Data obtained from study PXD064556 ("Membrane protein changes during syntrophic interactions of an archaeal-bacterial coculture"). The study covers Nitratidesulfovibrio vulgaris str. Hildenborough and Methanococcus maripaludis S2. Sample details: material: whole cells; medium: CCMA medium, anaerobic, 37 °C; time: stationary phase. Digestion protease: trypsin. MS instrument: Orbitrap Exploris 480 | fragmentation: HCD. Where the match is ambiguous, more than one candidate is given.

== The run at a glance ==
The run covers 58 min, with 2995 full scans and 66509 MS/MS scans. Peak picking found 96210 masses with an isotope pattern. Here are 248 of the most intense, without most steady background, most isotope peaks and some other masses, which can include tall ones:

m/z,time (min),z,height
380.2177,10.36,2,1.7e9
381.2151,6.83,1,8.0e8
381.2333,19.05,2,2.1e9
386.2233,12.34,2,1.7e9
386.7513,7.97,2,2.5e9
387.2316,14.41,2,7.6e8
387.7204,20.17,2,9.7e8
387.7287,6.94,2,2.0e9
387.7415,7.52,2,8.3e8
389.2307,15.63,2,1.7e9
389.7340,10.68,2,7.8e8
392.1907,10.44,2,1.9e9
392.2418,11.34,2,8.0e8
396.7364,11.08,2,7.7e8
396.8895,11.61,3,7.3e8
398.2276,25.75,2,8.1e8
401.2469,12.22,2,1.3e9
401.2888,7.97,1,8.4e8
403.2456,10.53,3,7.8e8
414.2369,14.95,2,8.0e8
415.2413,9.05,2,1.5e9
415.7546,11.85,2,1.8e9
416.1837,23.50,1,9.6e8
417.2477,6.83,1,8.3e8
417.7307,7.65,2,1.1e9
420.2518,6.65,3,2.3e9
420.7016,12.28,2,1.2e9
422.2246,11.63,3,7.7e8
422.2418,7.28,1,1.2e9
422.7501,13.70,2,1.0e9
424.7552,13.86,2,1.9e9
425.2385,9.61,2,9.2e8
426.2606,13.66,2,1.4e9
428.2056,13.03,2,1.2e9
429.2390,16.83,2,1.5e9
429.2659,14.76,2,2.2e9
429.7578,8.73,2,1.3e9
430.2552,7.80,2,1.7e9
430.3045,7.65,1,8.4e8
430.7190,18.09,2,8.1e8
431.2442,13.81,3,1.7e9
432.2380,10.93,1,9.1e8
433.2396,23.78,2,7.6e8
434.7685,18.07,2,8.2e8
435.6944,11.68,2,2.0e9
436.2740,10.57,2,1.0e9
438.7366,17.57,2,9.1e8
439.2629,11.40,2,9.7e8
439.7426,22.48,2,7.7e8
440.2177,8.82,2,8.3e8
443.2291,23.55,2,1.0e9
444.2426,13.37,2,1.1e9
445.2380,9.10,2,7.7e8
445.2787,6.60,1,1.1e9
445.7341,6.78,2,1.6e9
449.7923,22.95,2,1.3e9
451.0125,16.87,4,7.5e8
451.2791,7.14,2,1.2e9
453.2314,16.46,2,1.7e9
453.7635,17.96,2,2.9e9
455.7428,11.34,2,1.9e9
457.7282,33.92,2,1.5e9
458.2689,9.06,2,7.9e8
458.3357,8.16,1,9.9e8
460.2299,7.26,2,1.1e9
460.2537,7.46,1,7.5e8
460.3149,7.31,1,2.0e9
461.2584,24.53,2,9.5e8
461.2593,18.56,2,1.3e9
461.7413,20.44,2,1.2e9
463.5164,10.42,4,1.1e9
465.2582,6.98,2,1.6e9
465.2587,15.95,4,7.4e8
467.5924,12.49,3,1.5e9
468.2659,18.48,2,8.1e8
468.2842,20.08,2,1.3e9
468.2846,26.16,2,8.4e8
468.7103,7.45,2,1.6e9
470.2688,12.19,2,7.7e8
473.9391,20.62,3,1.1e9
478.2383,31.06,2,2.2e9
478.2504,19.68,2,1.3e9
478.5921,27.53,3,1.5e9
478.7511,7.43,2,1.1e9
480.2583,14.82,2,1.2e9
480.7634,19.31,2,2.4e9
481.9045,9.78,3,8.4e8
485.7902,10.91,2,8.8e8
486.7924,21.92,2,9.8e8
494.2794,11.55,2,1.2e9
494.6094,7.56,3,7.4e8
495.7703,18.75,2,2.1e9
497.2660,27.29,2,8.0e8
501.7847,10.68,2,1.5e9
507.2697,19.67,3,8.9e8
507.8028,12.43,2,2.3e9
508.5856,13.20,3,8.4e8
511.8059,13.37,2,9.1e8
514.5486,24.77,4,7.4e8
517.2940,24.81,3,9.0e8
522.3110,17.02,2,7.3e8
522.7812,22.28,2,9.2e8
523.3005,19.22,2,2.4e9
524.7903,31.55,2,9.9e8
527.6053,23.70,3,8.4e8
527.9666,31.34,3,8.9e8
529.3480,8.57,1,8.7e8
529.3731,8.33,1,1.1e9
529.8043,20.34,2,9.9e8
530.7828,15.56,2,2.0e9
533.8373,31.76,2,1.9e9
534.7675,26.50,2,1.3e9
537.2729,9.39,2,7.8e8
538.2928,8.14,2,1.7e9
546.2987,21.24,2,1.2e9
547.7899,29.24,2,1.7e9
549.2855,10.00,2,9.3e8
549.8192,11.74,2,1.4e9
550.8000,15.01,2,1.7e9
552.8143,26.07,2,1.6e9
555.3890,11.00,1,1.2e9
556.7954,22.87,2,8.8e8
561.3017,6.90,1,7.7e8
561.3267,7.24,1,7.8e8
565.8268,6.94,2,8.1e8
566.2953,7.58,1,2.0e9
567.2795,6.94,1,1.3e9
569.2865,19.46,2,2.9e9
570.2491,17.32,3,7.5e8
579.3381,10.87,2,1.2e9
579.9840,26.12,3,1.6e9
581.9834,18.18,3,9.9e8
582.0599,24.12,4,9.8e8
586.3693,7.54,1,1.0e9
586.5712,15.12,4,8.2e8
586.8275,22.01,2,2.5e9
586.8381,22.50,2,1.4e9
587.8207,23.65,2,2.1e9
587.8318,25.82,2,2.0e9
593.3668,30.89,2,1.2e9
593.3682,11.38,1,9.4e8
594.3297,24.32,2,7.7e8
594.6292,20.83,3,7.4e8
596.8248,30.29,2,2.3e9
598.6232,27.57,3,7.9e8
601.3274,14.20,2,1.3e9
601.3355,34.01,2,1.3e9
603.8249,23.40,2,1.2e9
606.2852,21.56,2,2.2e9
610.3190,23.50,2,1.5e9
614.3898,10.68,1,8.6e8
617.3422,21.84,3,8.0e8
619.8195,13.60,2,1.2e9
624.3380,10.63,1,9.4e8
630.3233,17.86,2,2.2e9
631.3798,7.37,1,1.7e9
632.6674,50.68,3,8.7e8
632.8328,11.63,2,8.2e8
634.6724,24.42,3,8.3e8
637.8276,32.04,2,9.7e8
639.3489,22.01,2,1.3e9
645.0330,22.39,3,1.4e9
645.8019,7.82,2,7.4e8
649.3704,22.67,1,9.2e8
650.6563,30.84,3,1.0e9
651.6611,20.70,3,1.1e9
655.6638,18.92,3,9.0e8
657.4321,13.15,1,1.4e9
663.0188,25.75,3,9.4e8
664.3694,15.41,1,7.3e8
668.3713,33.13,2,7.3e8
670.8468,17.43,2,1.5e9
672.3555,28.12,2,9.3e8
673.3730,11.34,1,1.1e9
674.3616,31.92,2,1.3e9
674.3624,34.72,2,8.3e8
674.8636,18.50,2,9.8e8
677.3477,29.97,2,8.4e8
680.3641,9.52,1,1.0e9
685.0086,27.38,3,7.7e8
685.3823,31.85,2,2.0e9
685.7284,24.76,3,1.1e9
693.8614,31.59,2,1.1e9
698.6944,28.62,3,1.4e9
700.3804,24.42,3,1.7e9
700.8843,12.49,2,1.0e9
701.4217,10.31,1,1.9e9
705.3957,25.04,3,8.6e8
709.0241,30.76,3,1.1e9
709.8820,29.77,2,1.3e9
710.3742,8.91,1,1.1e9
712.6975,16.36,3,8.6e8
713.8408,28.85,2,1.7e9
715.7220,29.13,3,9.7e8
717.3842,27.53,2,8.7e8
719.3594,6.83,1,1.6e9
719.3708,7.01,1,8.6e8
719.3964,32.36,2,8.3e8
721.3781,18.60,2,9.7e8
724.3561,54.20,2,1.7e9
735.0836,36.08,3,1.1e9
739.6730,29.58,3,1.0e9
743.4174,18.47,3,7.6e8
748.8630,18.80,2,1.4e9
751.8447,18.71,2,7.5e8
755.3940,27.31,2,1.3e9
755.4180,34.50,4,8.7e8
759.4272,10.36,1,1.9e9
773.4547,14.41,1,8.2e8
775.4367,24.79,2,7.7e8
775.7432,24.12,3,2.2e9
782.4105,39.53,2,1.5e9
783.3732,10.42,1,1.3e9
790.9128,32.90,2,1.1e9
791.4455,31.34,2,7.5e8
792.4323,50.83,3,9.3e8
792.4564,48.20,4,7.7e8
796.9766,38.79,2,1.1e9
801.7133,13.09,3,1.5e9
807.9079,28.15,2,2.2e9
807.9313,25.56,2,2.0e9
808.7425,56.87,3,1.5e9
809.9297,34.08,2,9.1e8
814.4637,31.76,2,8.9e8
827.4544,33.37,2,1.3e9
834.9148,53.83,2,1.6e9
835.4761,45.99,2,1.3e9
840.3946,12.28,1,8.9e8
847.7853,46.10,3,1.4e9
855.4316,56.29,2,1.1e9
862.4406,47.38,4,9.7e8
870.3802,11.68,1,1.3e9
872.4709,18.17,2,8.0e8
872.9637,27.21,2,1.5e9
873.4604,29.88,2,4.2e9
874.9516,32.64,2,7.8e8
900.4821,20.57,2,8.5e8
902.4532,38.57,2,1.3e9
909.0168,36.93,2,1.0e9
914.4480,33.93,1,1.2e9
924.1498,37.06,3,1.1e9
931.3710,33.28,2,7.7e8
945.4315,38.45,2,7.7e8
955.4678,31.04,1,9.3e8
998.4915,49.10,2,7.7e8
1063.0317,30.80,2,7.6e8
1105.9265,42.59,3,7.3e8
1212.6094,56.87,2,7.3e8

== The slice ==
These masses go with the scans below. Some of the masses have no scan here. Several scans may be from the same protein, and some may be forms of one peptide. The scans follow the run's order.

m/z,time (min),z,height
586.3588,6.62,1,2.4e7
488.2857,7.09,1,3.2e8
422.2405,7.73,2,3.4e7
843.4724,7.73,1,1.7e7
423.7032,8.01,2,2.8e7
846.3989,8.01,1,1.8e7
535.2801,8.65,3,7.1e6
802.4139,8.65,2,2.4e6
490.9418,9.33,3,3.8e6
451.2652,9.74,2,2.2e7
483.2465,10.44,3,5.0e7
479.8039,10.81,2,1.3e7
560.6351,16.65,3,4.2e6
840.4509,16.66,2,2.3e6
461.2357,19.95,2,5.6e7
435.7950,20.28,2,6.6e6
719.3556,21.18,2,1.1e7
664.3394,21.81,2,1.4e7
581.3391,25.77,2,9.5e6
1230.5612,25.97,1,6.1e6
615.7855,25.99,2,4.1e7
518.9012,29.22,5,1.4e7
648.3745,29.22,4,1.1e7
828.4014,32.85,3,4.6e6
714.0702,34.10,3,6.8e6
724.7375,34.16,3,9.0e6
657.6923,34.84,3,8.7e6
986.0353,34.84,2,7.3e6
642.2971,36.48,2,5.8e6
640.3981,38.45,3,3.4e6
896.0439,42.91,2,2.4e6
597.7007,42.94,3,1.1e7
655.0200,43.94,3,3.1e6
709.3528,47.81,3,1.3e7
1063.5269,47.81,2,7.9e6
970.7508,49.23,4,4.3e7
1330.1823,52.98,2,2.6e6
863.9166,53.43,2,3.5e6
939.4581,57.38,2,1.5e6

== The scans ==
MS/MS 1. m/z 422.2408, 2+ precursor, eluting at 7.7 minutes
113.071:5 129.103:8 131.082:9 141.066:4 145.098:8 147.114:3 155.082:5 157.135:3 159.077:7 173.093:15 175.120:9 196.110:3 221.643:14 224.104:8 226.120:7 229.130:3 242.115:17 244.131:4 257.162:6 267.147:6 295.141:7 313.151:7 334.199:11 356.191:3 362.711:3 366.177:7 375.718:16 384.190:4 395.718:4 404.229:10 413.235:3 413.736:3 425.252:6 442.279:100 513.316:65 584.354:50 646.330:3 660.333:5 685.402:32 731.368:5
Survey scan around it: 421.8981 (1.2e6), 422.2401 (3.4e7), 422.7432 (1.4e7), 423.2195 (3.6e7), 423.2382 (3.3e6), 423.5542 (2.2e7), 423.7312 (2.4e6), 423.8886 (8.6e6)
Leading candidate: GTTAAPVAR
Confidence: high
Alternative assignments: none found
From: Uncharacterized protein (DVU_1222, Q72CR1, Nitratidesulfovibrio vulgaris)
Identified fragments:
175.120: y1
442.279: y4
221.643: y4(2+)
513.316: y5
257.162: y5(2+)
584.354: y6
685.402: y7
159.077: b2
229.130: y2-NH3
425.252: y4-NH3
334.199: y7-H2O(2+)
141.066: b2-H2O
242.115: b3-H2O
313.151: b4-H2O
384.190: b5-H2O
131.082: a2
413.235: parent-H2O(2+)
145.098: int(TA-CO)
155.082: int(TA-H2O)
173.093: int(TA)
226.120: int(TAA-H2O)
244.131: int(TAA)

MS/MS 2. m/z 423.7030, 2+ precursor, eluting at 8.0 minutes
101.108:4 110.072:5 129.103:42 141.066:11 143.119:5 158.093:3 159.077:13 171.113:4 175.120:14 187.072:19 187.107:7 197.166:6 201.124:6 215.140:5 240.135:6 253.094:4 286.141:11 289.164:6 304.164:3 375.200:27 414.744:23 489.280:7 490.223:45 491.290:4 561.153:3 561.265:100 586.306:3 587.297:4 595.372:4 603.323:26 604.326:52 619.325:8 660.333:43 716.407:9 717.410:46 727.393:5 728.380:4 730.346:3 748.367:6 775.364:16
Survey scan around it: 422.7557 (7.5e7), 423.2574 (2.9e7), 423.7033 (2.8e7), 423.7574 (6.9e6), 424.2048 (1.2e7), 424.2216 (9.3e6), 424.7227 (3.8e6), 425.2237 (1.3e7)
Leading candidate: ADVADAER
Confidence: high
Alternative assignments: none found
From: Uncharacterized protein (DVU_1222, Q72CR1, Nitratidesulfovibrio vulgaris)
Identified fragments:
175.120: y1
304.164: y2
375.200: y3
490.223: y4
561.265: y5
660.333: y6
775.364: y7
187.072: b2
286.141: b3
158.093: y1-NH3
159.077: a2
143.119: int(VA-CO)
171.113: int(VA)
Further peaks fit a co-eluting peptide: KLNSIGGR (2+, m/z 422.76): y3 289.164, y5 489.280, y6 603.323, y7 716.407

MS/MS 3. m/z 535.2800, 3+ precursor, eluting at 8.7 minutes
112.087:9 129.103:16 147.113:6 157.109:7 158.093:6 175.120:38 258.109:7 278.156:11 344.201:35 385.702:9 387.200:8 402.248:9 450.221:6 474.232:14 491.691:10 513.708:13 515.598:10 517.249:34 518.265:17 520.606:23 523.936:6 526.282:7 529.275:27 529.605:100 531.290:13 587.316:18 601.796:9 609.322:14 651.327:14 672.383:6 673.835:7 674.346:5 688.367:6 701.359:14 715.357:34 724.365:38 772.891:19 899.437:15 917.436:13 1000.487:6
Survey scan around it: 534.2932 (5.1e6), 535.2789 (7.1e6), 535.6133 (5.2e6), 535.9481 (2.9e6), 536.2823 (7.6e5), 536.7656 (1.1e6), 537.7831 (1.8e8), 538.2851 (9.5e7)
Leading candidate: RTESLTGGDREVQR
Confidence: high
Alternative assignments: none found
From: Proteasome-activating nucleotidase (pan, Q6LWR0, Methanococcus maripaludis)
Identified fragments:
175.120: y1
402.248: y3
531.290: y4
344.201: y5(2+)
609.322: y11(2+)
673.835: y12(2+)
724.365: y13(2+)
387.200: b3
474.232: b4
587.316: b5
688.367: b6
917.436: b9
601.796: b11(2+)
651.327: b12(2+)
715.357: b13(2+)
157.109: y1-H2O
158.093: y1-NH3
1000.487: y9-NH3
450.221: b9-H2O(2+)
529.275: parent-H2O(3+)
529.605: parent-NH3(3+)
112.087: imm R-NH3

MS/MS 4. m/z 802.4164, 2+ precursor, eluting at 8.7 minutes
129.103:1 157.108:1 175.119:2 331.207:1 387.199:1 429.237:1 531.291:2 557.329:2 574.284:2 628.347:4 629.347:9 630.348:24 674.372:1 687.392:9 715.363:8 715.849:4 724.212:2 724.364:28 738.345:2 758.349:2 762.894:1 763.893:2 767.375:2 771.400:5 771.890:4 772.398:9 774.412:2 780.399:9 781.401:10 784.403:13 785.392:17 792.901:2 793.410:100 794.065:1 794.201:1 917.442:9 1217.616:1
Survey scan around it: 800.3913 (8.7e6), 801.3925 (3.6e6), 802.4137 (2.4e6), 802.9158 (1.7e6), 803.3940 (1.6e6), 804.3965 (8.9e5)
The same neutral mass as scan 3, in a different charge state and at about the same time. Shared peaks include that scan's b3, b9, b13(2+), y1, y4 and y13(2+).
Leading candidate: RTESLTGGDREVQR
Confidence: fairly high
Alternative assignments: none found
From: Proteasome-activating nucleotidase (pan, Q6LWR0, Methanococcus maripaludis)
Identified fragments:
175.119: y1
531.291: y4
687.392: y5
724.364: y13(2+)
387.199: b3
917.442: b9
715.363: b13(2+)
157.108: y1-H2O
715.849: y13-NH3(2+)
784.403: b8-H2O
793.410: parent-H2O(2+)

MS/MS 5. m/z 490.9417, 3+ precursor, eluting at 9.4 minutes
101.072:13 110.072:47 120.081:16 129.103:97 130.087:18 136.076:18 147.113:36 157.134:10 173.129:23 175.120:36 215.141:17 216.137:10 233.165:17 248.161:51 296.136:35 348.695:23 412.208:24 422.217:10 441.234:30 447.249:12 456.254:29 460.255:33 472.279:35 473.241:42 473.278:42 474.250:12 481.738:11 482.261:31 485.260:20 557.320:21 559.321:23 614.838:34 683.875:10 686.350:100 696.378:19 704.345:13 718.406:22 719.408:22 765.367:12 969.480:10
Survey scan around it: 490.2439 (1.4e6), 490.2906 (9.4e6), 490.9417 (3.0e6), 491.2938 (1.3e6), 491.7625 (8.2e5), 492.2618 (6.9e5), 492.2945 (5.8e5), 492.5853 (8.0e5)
Leading candidate: NKDINRENVQIK
Confidence: fairly high
Alternative assignments: none found
From: Proteasome-activating nucleotidase (pan, Q6LWR0, Methanococcus maripaludis)
Identified fragments:
147.113: y1
557.320: y9(2+)
614.838: y10(2+)
129.103: y1-H2O
130.087: y1-NH3
485.260: parent-NH3(3+)
101.072: imm Q
Further peaks fit a co-eluting peptide: VGQHVGLDR (2+, m/z 490.77): y1 175.120, b4 422.217, y4 460.255, y5 559.321, y6 696.378

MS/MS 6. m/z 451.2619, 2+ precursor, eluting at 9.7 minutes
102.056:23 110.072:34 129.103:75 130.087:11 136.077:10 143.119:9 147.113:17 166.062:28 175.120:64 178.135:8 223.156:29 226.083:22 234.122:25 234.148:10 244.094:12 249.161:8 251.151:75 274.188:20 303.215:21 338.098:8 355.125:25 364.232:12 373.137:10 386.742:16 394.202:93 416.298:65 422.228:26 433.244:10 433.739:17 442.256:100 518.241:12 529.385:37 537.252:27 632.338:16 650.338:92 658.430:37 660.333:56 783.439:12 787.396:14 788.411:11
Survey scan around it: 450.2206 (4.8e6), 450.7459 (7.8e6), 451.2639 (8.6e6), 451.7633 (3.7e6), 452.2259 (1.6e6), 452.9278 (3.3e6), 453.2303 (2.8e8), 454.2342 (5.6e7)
Leading candidate: ENEILKR
Confidence: high
Alternative assignments: none found
From: Proteasome-activating nucleotidase (pan, Q6LWR0, Methanococcus maripaludis)
Identified fragments:
175.120: y1
303.215: y2
416.298: y3
529.385: y4
658.430: y5
386.742: y6(2+)
244.094: b2
373.137: b3
226.083: b2-H2O
355.125: b3-H2O
102.056: a1
442.256: parent-H2O(2+)

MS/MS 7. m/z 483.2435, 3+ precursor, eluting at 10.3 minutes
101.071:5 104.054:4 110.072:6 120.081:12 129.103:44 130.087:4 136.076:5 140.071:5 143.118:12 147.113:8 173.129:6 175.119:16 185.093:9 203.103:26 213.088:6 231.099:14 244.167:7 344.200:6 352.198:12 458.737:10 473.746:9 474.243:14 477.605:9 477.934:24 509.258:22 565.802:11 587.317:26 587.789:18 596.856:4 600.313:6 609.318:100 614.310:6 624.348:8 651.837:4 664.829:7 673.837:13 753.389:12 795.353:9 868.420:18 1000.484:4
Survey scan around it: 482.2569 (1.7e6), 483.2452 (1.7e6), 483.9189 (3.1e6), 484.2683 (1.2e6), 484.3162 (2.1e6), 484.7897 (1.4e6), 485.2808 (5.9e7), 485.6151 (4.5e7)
Relative to scan 3, the neutral mass is about 156.11 Da lighter. Shared peaks include that scan's y1, y5(2+), y11(2+) and y12(2+).
Leading candidate: TESLTGGDREVQR
Confidence: high
Alternative assignments: none found
From: Proteasome-activating nucleotidase (pan, Q6LWR0, Methanococcus maripaludis)
Identified fragments:
175.119: y1
344.200: y5(2+)
458.737: y8(2+)
509.258: y9(2+)
565.802: y10(2+)
609.318: y11(2+)
673.837: y12(2+)
231.099: b2
1000.484: y9-NH3
600.313: y11-H2O(2+)
664.829: y12-H2O(2+)
213.088: b2-H2O
203.103: a2
101.071: imm Q

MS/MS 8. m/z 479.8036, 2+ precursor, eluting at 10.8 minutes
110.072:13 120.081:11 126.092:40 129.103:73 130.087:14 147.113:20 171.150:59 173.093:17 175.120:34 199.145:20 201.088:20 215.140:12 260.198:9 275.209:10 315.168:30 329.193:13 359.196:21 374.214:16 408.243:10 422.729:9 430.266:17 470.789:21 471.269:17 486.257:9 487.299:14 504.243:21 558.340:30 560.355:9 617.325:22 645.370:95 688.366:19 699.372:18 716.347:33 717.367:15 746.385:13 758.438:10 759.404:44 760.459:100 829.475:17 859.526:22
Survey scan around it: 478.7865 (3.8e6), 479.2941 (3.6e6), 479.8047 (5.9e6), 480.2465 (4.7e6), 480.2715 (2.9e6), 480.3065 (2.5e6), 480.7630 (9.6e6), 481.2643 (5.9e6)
Leading candidate: VVGSELVKK
Confidence: high
Alternative assignments: none found
From: Proteasome-activating nucleotidase (pan, Q6LWR0, Methanococcus maripaludis)
Identified fragments:
147.113: y1
275.209: y2
760.459: y7
859.526: y8
430.266: y8(2+)
199.145: b2
129.103: y1-H2O
130.087: y1-NH3
171.150: a2

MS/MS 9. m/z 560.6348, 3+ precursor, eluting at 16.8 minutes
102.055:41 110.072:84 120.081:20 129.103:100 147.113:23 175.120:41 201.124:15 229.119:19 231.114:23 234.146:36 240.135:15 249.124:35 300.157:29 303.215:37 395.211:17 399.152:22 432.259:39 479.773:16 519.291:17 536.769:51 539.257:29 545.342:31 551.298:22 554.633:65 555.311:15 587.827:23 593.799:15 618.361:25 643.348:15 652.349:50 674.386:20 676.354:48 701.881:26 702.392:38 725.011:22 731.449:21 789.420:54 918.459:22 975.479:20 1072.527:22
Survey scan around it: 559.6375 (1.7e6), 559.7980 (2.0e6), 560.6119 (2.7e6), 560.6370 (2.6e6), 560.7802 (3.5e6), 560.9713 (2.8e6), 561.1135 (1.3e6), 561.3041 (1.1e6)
Leading candidate: EFKEKTQIAELESK
Confidence: fairly high
Alternative assignments: none found
From: Proteasome-activating nucleotidase (pan, Q6LWR0, Methanococcus maripaludis)
Identified fragments:
147.113: y1
234.146: y2
676.354: y6
702.392: y12(2+)
129.103: y1-H2O
102.055: a1
249.124: a2
554.633: parent-H2O(3+)
120.081: imm F

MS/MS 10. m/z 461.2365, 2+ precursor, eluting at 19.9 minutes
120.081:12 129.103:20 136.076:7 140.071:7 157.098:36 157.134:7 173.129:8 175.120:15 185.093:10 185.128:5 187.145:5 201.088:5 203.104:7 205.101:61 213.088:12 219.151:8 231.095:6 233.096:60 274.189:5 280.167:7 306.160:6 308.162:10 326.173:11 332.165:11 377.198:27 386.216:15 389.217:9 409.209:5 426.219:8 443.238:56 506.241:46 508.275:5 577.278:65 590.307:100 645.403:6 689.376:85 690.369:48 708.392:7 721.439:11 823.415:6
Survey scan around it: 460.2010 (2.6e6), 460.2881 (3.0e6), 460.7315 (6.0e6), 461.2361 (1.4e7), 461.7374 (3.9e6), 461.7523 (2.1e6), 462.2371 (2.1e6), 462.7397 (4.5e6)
Leading candidate: TMVFGPGGR
Confidence: high
Alternative assignments: none found
From: Uncharacterized protein (DVU_1222, Q72CR1, Nitratidesulfovibrio vulgaris)
Identified fragments:
175.120: y1
386.216: y4
443.238: y5
590.307: y6
689.376: y7
233.096: b2
332.165: b3
205.101: a2
120.081: imm F

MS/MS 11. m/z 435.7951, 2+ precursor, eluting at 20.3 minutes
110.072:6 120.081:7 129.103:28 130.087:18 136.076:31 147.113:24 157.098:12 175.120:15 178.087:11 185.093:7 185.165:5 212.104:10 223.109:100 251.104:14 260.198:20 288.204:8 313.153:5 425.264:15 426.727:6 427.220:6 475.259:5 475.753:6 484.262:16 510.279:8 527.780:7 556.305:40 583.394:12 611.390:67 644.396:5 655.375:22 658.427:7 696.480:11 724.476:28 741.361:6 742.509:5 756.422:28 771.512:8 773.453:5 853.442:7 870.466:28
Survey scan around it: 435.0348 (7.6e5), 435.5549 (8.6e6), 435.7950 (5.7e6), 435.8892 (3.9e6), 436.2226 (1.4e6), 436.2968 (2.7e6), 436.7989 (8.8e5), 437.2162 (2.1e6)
Leading candidate: VLRLELK
Confidence: high
Alternative assignments: none found
From: Proteasome-activating nucleotidase (pan, Q6LWR0, Methanococcus maripaludis)
Identified fragments:
147.113: y1
260.198: y2
658.427: y5
771.512: y6
611.390: b5
724.476: b6
129.103: y1-H2O
130.087: y1-NH3
185.165: a2
583.394: a5
696.480: a6
Further peaks fit a co-eluting peptide: SYSPNTVMHLR (3+, m/z 435.55): y1 175.120, b2 251.104, y2 288.204, y3 425.264, y4 556.305, y5 655.375, y6 756.422, y7 870.466

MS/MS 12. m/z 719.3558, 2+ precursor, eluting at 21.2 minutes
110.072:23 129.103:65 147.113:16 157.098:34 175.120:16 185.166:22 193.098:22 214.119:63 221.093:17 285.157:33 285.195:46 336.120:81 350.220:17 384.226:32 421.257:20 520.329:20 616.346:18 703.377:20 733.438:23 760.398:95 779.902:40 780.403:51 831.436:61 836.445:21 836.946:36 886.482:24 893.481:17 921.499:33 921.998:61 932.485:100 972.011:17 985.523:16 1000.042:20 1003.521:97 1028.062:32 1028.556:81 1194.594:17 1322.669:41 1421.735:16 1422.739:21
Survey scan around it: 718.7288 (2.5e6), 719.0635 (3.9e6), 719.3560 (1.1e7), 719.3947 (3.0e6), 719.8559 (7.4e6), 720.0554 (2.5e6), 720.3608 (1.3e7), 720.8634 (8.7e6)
Leading candidate: GYDVATAGSGAEALR
Confidence: high
Alternative assignments: none found
From: Response regulator (DVU_0140, Q72FS3, Nitratidesulfovibrio vulgaris)
Identified fragments:
175.120: y1
616.346: y6
703.377: y7
760.398: y8
831.436: y9
932.485: y10
1003.521: y11
221.093: b2
336.120: b3
193.098: a2

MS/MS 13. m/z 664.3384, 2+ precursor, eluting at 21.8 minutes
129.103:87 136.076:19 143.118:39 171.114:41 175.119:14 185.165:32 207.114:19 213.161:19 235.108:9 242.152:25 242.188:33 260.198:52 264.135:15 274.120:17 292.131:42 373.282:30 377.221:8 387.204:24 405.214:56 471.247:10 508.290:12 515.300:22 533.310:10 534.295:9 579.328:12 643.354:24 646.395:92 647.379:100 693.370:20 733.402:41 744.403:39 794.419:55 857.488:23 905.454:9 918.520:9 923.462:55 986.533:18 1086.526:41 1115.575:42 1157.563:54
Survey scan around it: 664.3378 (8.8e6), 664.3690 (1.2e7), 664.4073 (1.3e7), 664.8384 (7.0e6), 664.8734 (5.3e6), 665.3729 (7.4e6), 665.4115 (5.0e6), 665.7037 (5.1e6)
Leading candidate: AVAYETNASFVR
Confidence: high
Alternative assignments: none found
From: Proteasome-activating nucleotidase (pan, Q6LWR0, Methanococcus maripaludis)
Identified fragments:
175.119: y1
508.290: y4
579.328: y5
693.370: y6
794.419: y7
923.462: y8
1086.526: y9
1157.563: y10
171.114: b2
242.152: b3
405.214: b4
905.454: y8-H2O
387.204: b4-H2O
143.118: a2
377.221: a4
136.076: imm Y
Further peaks fit a co-eluting peptide: VIEELTGQSPVR (2+, m/z 664.36): b2 213.161, b4 471.247, y6 643.354, y7 744.403, y8 857.488, y9 986.533, y10 1115.575

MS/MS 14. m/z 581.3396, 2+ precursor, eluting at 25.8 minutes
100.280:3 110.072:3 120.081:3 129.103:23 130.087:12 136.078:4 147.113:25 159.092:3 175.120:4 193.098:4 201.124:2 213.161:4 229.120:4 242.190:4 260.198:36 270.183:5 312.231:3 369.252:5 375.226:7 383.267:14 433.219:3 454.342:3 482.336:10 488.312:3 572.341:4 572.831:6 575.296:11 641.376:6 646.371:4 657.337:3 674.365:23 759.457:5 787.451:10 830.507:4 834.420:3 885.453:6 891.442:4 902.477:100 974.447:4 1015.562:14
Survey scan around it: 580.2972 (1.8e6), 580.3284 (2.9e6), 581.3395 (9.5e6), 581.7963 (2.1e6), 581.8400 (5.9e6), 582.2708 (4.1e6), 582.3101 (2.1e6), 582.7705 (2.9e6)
Leading candidate: RFEAAVLDLK
Confidence: high
Alternative assignments: none found
From: Response regulator (DVU_0140, Q72FS3, Nitratidesulfovibrio vulgaris)
Identified fragments:
147.113: y1
260.198: y2
375.226: y3
488.312: y4
433.219: b3
575.296: b5
674.365: b6
787.451: b7
902.477: b8
1015.562: b9
129.103: y1-H2O
130.087: y1-NH3
242.190: y2-H2O
657.337: b6-NH3
885.453: b8-NH3
646.371: a6
759.457: a7
201.124: int(LD-CO)
213.161: int(VL)
229.120: int(LD)
120.081: imm F

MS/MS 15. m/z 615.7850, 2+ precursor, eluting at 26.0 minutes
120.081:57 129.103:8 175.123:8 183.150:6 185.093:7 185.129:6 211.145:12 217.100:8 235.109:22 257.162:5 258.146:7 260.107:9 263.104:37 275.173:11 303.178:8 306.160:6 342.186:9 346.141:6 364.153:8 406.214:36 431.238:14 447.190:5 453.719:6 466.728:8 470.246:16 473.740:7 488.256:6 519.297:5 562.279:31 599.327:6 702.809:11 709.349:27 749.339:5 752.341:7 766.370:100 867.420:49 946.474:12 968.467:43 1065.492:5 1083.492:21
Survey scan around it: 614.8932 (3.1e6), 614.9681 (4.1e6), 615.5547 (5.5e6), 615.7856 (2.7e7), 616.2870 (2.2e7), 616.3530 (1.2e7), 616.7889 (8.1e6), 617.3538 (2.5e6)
Leading candidate: FDTTGFMQQR
Confidence: high
Alternative assignments: none found
From: Uncharacterized protein (DVU_1222, Q72CR1, Nitratidesulfovibrio vulgaris)
Identified fragments:
303.178: y2
431.238: y3
562.279: y4
709.349: y5
766.370: y6
867.420: y7
968.467: y8
1083.492: y9
263.104: b2
364.153: b3
749.339: y6-NH3
1065.492: y9-H2O
346.141: b3-H2O
447.190: b4-H2O
235.109: a2
260.107: int(MQ)
120.081: imm F

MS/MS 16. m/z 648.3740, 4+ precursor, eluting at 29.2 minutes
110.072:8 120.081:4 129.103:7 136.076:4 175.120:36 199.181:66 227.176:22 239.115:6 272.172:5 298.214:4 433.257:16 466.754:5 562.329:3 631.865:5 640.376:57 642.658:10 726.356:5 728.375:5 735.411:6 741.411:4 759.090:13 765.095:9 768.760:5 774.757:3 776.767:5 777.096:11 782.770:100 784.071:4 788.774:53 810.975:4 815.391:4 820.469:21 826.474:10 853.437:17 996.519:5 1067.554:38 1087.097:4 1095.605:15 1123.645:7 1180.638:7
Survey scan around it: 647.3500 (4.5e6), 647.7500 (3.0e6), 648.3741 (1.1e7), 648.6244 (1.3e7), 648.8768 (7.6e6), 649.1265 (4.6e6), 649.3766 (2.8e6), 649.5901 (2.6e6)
Leading candidate: IIAATNRPDILDPAILRPGRFDR
Confidence: fairly high
Alternative assignments: none found
From: Proteasome-activating nucleotidase (pan, Q6LWR0, Methanococcus maripaludis)
Identified fragments:
175.120: y1
433.257: y11(3+)
741.411: y19(3+)
765.095: y20(3+)
788.774: y21(3+)
826.474: y22(3+)
227.176: b2
298.214: b3
640.376: y11-H2O(2+)
810.975: y14-H2O(2+)
820.469: b8-NH3
199.181: a2
120.081: imm F

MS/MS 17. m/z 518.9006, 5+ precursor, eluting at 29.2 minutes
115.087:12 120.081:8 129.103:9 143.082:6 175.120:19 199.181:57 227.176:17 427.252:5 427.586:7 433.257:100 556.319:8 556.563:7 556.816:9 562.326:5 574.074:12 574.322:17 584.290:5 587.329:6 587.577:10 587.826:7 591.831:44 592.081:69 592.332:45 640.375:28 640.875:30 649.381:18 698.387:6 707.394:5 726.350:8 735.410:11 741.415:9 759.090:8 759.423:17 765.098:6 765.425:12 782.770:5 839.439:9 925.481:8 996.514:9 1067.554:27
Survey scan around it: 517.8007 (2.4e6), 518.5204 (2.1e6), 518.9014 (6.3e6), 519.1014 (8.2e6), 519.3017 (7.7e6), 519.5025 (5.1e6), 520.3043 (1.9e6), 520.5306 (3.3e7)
Same neutral mass as scan 16, at another charge and at about the same time. The peaks in common include that scan's b2, y1, y11(3+), y19(3+) and y20(3+).
Leading candidate: IIAATNRPDILDPAILRPGRFDR
Confidence: low
Alternative assignments: none found
From: Proteasome-activating nucleotidase (pan, Q6LWR0, Methanococcus maripaludis), if the peptide is right
Identified fragments:
175.120: y1
649.381: y11(2+)
433.257: y11(3+)
741.415: y19(3+)
765.098: y20(3+)
227.176: b2
640.375: y11-H2O(2+)
698.387: y12-NH3(2+)
199.181: a2
115.087: int(AA-CO)
143.082: int(AA)
120.081: imm F
640.875: y11-H2O(2+) 13C

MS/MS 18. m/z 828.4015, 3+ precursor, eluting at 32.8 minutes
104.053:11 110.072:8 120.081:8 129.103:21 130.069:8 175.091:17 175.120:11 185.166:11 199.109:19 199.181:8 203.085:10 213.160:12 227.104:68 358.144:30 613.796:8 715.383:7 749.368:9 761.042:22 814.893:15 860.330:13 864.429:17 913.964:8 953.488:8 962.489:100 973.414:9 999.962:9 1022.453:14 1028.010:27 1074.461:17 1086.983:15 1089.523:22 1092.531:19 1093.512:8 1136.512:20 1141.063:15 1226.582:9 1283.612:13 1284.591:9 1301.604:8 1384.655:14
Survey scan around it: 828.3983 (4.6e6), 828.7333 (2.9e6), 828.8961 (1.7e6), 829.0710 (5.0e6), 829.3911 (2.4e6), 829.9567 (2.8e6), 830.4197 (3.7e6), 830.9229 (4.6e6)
Leading candidate: MAPEMPVVMLTGHGGETEAAEGLR
Confidence: high
Alternative assignments: none found
From: Response regulator (DVU_0140, Q72FS3, Nitratidesulfovibrio vulgaris)
Identified fragments:
175.120: y1
1089.523: y11
1226.582: y12
613.796: y12(2+)
1283.612: y13
1384.655: y14
749.368: y15(2+)
814.893: y16(2+)
864.429: y17(2+)
913.964: y18(2+)
962.489: y19(2+)
1028.010: y20(2+)
1092.531: y21(2+)
1141.063: y22(2+)
761.042: y22(3+)
203.085: b2
953.488: y19-H2O(2+)
175.091: a2
199.109: int(PE-CO)
227.104: int(PE)
358.144: int(PEM)
104.053: imm M
110.072: imm H

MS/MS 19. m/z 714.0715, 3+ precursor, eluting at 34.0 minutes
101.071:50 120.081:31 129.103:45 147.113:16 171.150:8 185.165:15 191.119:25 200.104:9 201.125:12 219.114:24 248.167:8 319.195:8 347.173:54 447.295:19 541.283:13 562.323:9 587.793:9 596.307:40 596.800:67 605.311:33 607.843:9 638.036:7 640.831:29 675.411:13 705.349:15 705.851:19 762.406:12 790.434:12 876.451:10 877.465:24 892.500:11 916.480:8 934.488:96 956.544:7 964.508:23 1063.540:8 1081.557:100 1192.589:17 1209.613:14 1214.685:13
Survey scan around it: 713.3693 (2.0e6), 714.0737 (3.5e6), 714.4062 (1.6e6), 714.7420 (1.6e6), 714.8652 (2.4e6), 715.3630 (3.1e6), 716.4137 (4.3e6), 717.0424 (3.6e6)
Leading candidate: DIKEVVELPLKNPELFEK
Confidence: fairly high
Alternative assignments: none found
From: Proteasome-activating nucleotidase (pan, Q6LWR0, Methanococcus maripaludis)
Identified fragments:
147.113: y1
762.406: y6
876.451: y7
1214.685: y10
607.843: y10(2+)
892.500: y15(2+)
956.544: y16(2+)
638.036: y16(3+)
129.103: y1-H2O
201.125: a2
120.081: imm F

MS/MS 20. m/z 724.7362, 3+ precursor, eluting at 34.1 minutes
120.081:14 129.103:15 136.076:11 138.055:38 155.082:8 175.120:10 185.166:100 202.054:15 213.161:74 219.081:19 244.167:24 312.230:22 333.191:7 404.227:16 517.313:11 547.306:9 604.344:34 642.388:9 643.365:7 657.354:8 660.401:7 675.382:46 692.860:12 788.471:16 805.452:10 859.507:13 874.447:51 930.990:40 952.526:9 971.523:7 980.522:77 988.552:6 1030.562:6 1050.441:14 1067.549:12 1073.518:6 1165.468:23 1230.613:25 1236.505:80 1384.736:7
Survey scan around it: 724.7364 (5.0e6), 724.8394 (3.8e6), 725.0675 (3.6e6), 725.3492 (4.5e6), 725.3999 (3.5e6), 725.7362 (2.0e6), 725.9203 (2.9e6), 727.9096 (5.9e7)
Leading candidate: LVVLGMREQGTEALASLAASR
Confidence: high
Alternative assignments: none found
From: Uncharacterized protein (DVU_1222, Q72CR1, Nitratidesulfovibrio vulgaris)
Identified fragments:
175.120: y1
333.191: y3
404.227: y4
517.313: y5
604.344: y6
675.382: y7
788.471: y8
859.507: y9
988.552: y10
874.447: y17(2+)
930.990: y18(2+)
980.522: y19(2+)
213.161: b2
312.230: b3
657.354: b12(2+)
1384.736: b13
971.523: y10-NH3
185.166: a2
Further peaks fit a co-eluting peptide: AM[+15.9949]YDFYGIEVPK (2+, m/z 724.84): b2 219.081, y2 244.167, y6 642.388, y7 805.452, y8 952.526, y9 1067.549, y10 1230.613

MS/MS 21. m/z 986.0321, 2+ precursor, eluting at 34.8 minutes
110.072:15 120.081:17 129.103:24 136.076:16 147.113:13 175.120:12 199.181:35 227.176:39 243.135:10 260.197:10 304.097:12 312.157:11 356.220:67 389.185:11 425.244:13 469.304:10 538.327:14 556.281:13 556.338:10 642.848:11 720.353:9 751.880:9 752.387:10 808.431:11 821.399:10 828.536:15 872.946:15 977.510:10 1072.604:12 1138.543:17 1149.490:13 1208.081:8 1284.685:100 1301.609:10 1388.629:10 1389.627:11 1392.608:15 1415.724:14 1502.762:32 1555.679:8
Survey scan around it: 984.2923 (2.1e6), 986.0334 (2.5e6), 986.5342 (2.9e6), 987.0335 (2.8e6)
Leading candidate: IIEISMPDEDGRLEILK
Confidence: high
Alternative assignments: none found
From: Proteasome-activating nucleotidase (pan, Q6LWR0, Methanococcus maripaludis)
Identified fragments:
147.113: y1
260.197: y2
828.536: y7
1072.604: y9
1284.685: y11
642.848: y11(2+)
1415.724: y12
1502.762: y13
751.880: y13(2+)
808.431: y14(2+)
872.946: y15(2+)
227.176: b2
356.220: b3
469.304: b4
556.338: b5
129.103: y1-H2O
538.327: b5-H2O
199.181: a2
977.510: parent-NH3(2+)
243.135: int(IE)
752.387: y13(2+) 13C

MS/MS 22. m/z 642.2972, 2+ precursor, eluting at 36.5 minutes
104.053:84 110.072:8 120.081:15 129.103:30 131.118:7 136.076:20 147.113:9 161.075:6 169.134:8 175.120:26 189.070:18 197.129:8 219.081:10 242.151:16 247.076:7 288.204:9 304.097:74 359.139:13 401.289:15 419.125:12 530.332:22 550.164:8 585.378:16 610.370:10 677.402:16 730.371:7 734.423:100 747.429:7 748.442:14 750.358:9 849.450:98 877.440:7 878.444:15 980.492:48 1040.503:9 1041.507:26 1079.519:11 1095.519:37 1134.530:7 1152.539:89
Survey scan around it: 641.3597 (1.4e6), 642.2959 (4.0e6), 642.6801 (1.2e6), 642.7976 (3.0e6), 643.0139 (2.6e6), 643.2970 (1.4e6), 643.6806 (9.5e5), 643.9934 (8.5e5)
Leading candidate: MGDMDGFELLR
Confidence: high
Alternative assignments: none found
From: Response regulator (DVU_0140, Q72FS3, Nitratidesulfovibrio vulgaris)
Identified fragments:
175.120: y1
288.204: y2
401.289: y3
530.332: y4
677.402: y5
734.423: y6
849.450: y7
980.492: y8
1095.519: y9
1152.539: y10
189.070: b2
304.097: b3
550.164: b5
1134.530: y10-H2O
161.075: a2
219.081: int(DM-CO)
247.076: int(DM)
419.125: int(GDMD)
104.053: imm M
120.081: imm F

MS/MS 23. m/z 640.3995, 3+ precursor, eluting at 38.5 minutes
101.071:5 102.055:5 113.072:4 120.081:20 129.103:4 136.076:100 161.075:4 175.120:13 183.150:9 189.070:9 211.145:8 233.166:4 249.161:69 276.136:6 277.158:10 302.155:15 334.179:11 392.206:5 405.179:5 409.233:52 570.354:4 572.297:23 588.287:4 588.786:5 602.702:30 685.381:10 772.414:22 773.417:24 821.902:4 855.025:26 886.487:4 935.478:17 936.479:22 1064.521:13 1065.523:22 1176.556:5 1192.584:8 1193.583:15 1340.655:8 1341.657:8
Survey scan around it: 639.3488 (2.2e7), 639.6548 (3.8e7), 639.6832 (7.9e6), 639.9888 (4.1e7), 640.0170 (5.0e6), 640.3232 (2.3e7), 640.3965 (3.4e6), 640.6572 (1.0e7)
Leading candidate: IPPLILGTILDKVNERK
Confidence: low
Alternative assignments: none found
From: Proteasome-activating nucleotidase (pan, Q6LWR0, Methanococcus maripaludis), if the peptide is right
Identified fragments:
855.025: y15(2+)
602.702: y16(3+)
211.145: b2
129.103: y1-H2O
183.150: a2
102.055: imm E
Further peaks fit a co-eluting peptide: YIGMLFQEYSLYPHR (3+, m/z 639.65): y1 175.120, y3 409.233, y4 572.297, y5 685.381, y6 772.414, y7 935.478, y8 1064.521

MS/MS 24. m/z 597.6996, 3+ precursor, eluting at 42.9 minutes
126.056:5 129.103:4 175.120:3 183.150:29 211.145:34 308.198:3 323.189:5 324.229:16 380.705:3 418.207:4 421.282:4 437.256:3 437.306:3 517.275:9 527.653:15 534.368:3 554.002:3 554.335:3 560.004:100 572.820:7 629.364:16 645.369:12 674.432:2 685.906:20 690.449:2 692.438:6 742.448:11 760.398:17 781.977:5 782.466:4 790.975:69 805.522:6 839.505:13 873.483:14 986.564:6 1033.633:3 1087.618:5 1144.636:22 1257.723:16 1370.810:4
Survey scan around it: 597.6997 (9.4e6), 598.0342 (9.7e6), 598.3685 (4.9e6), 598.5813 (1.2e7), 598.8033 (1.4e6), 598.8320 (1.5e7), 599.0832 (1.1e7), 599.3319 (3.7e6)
Leading candidate: IPPLILGTILDKVNER
Confidence: high
Alternative assignments: none found
From: Proteasome-activating nucleotidase (pan, Q6LWR0, Methanococcus maripaludis)
Identified fragments:
175.120: y1
418.207: y3
517.275: y4
645.369: y5
323.189: y5(2+)
760.398: y6
380.705: y6(2+)
873.483: y7
986.564: y8
1087.618: y9
1144.636: y10
572.820: y10(2+)
1257.723: y11
629.364: y11(2+)
1370.810: y12
685.906: y12(2+)
742.448: y13(2+)
790.975: y14(2+)
527.653: y14(3+)
839.505: y15(2+)
560.004: y15(3+)
211.145: b2
308.198: b3
421.282: b4
534.368: b5
805.522: b8
781.977: y14-H2O(2+)
782.466: y14-NH3(2+)
183.150: a2
324.229: int(PLI)

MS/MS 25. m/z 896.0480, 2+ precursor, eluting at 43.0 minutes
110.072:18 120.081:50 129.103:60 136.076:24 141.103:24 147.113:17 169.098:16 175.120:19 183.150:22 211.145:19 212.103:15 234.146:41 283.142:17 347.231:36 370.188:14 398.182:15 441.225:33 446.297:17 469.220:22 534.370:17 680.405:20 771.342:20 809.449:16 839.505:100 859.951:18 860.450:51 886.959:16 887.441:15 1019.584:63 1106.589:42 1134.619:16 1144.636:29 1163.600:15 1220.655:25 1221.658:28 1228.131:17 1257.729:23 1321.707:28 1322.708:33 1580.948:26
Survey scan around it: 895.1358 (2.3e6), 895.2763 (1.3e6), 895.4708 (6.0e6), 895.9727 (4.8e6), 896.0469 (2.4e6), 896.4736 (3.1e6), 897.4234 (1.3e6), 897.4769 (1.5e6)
Same neutral mass as scan 24, in a different charge state and at about the same time. Recurring here: that scan's b2, b5, y1, y10, y11 and y15(2+).
Leading candidate: IPPLILGTILDKVNER
Confidence: fairly high
Alternative assignments: none found
From: Proteasome-activating nucleotidase (pan, Q6LWR0, Methanococcus maripaludis)
Identified fragments:
175.120: y1
1144.636: y10
1257.729: y11
1580.948: y14
839.505: y15(2+)
211.145: b2
534.370: b5
183.150: a2
Further peaks fit a co-eluting peptide: APGGWTSNPLESFVLSK (2+, m/z 895.47): y1 147.113, b2 169.098, y2 234.146, b4 283.142, y3 347.231, y4 446.297, b5 469.220, y6 680.405, b8 771.342, y7 809.449, y9 1019.584, y11 1220.655, y12 1321.707

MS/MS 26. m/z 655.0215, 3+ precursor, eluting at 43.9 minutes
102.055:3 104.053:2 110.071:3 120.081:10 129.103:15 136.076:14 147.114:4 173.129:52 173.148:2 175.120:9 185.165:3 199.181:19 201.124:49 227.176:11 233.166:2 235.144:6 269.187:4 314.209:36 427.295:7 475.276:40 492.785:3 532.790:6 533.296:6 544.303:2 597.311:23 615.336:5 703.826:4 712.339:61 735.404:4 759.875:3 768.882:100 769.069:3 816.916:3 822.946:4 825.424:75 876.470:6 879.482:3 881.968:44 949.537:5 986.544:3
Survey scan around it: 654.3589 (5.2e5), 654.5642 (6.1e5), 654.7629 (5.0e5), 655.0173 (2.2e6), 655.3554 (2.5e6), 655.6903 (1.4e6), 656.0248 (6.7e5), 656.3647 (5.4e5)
Leading candidate: SLLLIDDEDGFLAVMRR
Confidence: high
Alternative assignments: none found
From: Response regulator (DVU_0140, Q72FS3, Nitratidesulfovibrio vulgaris)
Identified fragments:
175.120: y1
949.537: y8
475.276: y8(2+)
532.790: y9(2+)
597.311: y10(2+)
712.339: y12(2+)
768.882: y13(2+)
825.424: y14(2+)
881.968: y15(2+)
201.124: b2
314.209: b3
427.295: b4
544.303: y4-NH3
703.826: y12-NH3(2+)
759.875: y13-H2O(2+)
816.916: y14-NH3(2+)
173.129: a2
199.181: int(LL-CO)
227.176: int(LL)
102.055: imm E
104.053: imm M
120.081: imm F
533.296: y9(2+) 13C

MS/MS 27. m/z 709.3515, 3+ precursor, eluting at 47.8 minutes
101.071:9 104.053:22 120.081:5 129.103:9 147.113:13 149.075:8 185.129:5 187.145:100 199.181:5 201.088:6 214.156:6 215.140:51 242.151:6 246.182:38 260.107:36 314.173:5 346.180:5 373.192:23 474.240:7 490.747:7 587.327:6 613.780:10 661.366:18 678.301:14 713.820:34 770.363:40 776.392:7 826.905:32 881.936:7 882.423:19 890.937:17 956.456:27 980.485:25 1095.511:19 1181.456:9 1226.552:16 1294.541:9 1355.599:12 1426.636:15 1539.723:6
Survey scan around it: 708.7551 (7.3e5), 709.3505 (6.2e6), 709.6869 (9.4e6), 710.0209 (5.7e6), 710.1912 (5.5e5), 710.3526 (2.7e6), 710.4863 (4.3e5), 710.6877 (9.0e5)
Leading candidate: TLMQLLAEMDGFDSRGDVK
Confidence: high
Alternative assignments: none found
From: Proteasome-activating nucleotidase (pan, Q6LWR0, Methanococcus maripaludis)
Identified fragments:
147.113: y1
246.182: y2
661.366: y6
776.392: y7
980.485: y9
490.747: y9(2+)
1095.511: y10
1226.552: y11
613.780: y11(2+)
1355.599: y12
678.301: y12(2+)
1426.636: y13
713.820: y13(2+)
1539.723: y14
770.363: y14(2+)
826.905: y15(2+)
890.937: y16(2+)
956.456: y17(2+)
215.140: b2
346.180: b3
474.240: b4
587.327: b5
129.103: y1-H2O
881.936: y16-H2O(2+)
882.423: y16-NH3(2+)
187.145: a2
185.129: int(LA)
201.088: int(AE)
214.156: int(QL-CO)
242.151: int(QL)
260.107: int(MQ)
314.173: int(LAE)
373.192: int(LMQ)
101.071: imm Q
104.053: imm M
120.081: imm F

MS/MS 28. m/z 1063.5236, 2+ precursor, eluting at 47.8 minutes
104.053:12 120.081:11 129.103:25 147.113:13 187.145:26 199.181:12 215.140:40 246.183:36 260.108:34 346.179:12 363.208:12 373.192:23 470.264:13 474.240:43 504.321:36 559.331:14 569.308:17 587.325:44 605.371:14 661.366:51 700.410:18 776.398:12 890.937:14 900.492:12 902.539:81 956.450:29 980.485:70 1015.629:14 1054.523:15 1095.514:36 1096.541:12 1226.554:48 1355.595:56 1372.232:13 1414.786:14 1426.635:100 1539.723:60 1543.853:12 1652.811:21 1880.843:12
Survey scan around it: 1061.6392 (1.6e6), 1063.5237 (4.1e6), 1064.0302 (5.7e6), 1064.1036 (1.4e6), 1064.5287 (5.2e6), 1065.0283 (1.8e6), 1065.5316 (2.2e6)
Same neutral mass as scan 27, at another charge and at about the same time. Shared peaks include that scan's y9, y10, y11, y12, y13, y14, y16(2+) and y17(2+).
Leading candidate: TLMQLLAEMDGFDSRGDVK
Confidence: high
Alternative assignments: none found
From: Proteasome-activating nucleotidase (pan, Q6LWR0, Methanococcus maripaludis)
Identified fragments:
147.113: y1
246.183: y2
661.366: y6
776.398: y7
980.485: y9
1095.514: y10
1226.554: y11
1355.595: y12
1426.635: y13
1539.723: y14
1652.811: y15
890.937: y16(2+)
956.450: y17(2+)
215.140: b2
346.179: b3
474.240: b4
587.325: b5
700.410: b6
900.492: b8
129.103: y1-H2O
187.145: a2
559.331: a5
1054.523: parent-H2O(2+)
260.108: int(MQ)
373.192: int(LMQ)
104.053: imm M
120.081: imm F
Further peaks fit a co-eluting peptide: LIENLENGDLIPSLTPLFK (2+, m/z 1063.60): b4 470.264, y4 504.321, y5 605.371, y8 902.539, y9 1015.629, y14 1543.853

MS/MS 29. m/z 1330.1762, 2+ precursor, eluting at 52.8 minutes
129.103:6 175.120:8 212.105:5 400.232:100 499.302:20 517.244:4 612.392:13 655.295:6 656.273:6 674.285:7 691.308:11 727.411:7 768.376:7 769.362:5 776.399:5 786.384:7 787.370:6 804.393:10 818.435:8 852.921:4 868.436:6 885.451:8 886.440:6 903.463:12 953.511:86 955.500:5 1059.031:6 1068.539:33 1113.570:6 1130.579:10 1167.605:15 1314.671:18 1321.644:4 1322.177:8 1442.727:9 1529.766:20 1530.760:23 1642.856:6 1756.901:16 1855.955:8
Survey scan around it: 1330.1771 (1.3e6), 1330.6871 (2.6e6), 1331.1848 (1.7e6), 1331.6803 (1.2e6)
Leading candidate: SSTGPNFLVNLSQFVDPEDIVPGAR
Confidence: high
Alternative assignments: none found
From: Proteasome-activating nucleotidase (pan, Q6LWR0, Methanococcus maripaludis)
Identified fragments:
175.120: y1
400.232: y4
499.302: y5
612.392: y6
727.411: y7
953.511: y9
1068.539: y10
1167.605: y11
1314.671: y12
1442.727: y13
1529.766: y14
1642.856: y15
1756.901: y16
1855.955: y17
691.308: b7
804.393: b8
903.463: b9
1130.579: b11
674.285: b7-NH3
786.384: b8-H2O
787.370: b8-NH3
885.451: b9-H2O
886.440: b9-NH3
1113.570: b11-NH3
776.399: a8
212.105: int(PN)
1530.760: y14 13C

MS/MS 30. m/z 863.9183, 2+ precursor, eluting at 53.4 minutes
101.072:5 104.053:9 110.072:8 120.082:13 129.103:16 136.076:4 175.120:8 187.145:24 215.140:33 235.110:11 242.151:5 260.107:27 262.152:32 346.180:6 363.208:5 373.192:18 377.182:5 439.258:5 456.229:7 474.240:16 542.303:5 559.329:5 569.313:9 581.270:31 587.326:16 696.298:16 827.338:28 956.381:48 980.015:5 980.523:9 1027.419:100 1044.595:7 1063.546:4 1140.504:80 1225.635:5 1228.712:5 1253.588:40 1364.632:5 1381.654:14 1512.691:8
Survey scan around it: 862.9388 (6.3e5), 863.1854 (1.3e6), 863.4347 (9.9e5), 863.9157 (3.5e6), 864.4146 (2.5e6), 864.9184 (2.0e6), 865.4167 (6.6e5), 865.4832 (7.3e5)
Relative to scan 28, this peptide measures about 399.21 Da lighter. The peaks in common include that scan's b2, b3, b4 and b5. Moved by the same mass: scan 28's y6 to 262.152 (y2 here), y7 to 377.182 (y3 here), y9 to 581.270 (y5 here), y10 to 696.298 (y6 here), y11 to 827.338 (y7 here).
Leading candidate: TLMQLLAEMDGFDSR
Confidence: high
Alternative assignments: none found
From: Proteasome-activating nucleotidase (pan, Q6LWR0, Methanococcus maripaludis)
Identified fragments:
175.120: y1
262.152: y2
377.182: y3
581.270: y5
696.298: y6
827.338: y7
956.381: y8
1027.419: y9
1140.504: y10
1253.588: y11
1381.654: y12
1512.691: y13
215.140: b2
346.180: b3
474.240: b4
587.326: b5
1364.632: y12-NH3
456.229: b4-H2O
569.313: b5-H2O
187.145: a2
559.329: a5
242.151: int(QL)
260.107: int(MQ)
373.192: int(LMQ)
101.072: imm Q
104.053: imm M
120.082: imm F

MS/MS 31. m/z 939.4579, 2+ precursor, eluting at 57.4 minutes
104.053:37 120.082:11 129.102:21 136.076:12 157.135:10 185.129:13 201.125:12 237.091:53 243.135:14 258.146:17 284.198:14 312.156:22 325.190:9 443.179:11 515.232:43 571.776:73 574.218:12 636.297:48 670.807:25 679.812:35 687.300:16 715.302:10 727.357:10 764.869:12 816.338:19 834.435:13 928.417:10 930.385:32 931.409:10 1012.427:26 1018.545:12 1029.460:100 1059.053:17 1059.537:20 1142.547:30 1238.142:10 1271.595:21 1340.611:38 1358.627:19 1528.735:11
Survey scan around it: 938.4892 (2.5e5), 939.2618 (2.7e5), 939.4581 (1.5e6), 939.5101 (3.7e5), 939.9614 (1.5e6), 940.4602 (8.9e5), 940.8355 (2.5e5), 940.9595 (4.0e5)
Leading candidate: TPDEMLENVLESLGIMS
Confidence: fairly high
Alternative assignments: none found
From: Uncharacterized protein (DVU_1222, Q72CR1, Nitratidesulfovibrio vulgaris)
Identified fragments:
237.091: y2
443.179: b4
574.218: b5
687.300: b6
816.338: b7
930.385: b8
1029.460: b9
1142.547: b10
1271.595: b11
1358.627: b12
1528.735: b14
1012.427: b9-NH3
1340.611: b12-H2O
201.125: int(SL)
243.135: int(LE)
258.146: int(SLG)
284.198: int(LGI)
715.302: int(PDEMLE)
104.053: imm M

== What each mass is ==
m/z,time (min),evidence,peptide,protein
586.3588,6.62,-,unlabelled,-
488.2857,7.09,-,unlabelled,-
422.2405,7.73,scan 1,GTTAAPVAR,Uncharacterized protein (Q72CR1)
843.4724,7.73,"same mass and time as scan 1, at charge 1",GTTAAPVAR,Uncharacterized protein (Q72CR1)
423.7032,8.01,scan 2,ADVADAER,Uncharacterized protein (Q72CR1)
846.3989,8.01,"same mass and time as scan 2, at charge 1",ADVADAER,Uncharacterized protein (Q72CR1)
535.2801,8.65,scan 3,RTESLTGGDREVQR,pan
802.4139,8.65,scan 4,RTESLTGGDREVQR,pan
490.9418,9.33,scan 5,NKDINRENVQIK,pan
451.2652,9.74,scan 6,ENEILKR,pan
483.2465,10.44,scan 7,TESLTGGDREVQR,pan
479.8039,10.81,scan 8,VVGSELVKK,pan
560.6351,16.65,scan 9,EFKEKTQIAELESK,pan
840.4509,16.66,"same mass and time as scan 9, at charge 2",EFKEKTQIAELESK,pan
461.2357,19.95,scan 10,TMVFGPGGR,Uncharacterized protein (Q72CR1)
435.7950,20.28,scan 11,VLRLELK,pan
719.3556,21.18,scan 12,GYDVATAGSGAEALR,Response regulator (Q72FS3)
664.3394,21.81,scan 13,AVAYETNASFVR,pan
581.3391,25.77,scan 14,RFEAAVLDLK,Response regulator (Q72FS3)
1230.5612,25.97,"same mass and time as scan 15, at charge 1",FDTTGFMQQR,Uncharacterized protein (Q72CR1)
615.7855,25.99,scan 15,FDTTGFMQQR,Uncharacterized protein (Q72CR1)
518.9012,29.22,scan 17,IIAATNRPDILDPAILRPGRFDR (uncertain),"pan, if the peptide is right"
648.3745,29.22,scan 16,IIAATNRPDILDPAILRPGRFDR,pan
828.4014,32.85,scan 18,MAPEMPVVMLTGHGGETEAAEGLR,Response regulator (Q72FS3)
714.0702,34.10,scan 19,DIKEVVELPLKNPELFEK,pan
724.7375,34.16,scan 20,LVVLGMREQGTEALASLAASR,Uncharacterized protein (Q72CR1)
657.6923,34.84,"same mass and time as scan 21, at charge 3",IIEISMPDEDGRLEILK,pan
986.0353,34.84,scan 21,IIEISMPDEDGRLEILK,pan
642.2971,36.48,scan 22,MGDMDGFELLR,Response regulator (Q72FS3)
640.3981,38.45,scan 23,IPPLILGTILDKVNERK (uncertain),"pan, if the peptide is right"
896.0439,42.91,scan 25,IPPLILGTILDKVNER,pan
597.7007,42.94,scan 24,IPPLILGTILDKVNER,pan
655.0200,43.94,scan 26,SLLLIDDEDGFLAVMRR,Response regulator (Q72FS3)
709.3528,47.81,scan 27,TLMQLLAEMDGFDSRGDVK,pan
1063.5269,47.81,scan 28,TLMQLLAEMDGFDSRGDVK,pan
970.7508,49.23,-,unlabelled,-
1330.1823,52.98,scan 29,SSTGPNFLVNLSQFVDPEDIVPGAR,pan
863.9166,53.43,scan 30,TLMQLLAEMDGFDSR,pan
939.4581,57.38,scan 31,TPDEMLENVLESLGIMS,Uncharacterized protein (Q72CR1)

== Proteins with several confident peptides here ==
- Scans 1, 2, 10, 15, 20 and 31: 6 peptides of Uncharacterized protein (DVU_1222, Q72CR1, Nitratidesulfovibrio vulgaris). These scans cover residues 6-62 and 159-175 of its 175 residues.
- Scans 3, 4, 5, 6, 7, 8, 9, 11, 13, 16, 19, 21, 24, 25, 27, 28, 29 and 30: 15 peptides of Proteasome-activating nucleotidase (pan, Q6LWR0, Methanococcus maripaludis). These scans cover residues 20-52, 54-60, 67-82, 88-112, 159-176, 201-221 and 257-329 of its 407 residues. Scans 17 and 23 may belong here too.
- Scans 12, 14, 18, 22 and 26: 5 peptides of Response regulator (DVU_0140, Q72FS3, Nitratidesulfovibrio vulgaris). These scans cover residues 9-25, 31-45, 51-71 and 76-99 of its 137 residues.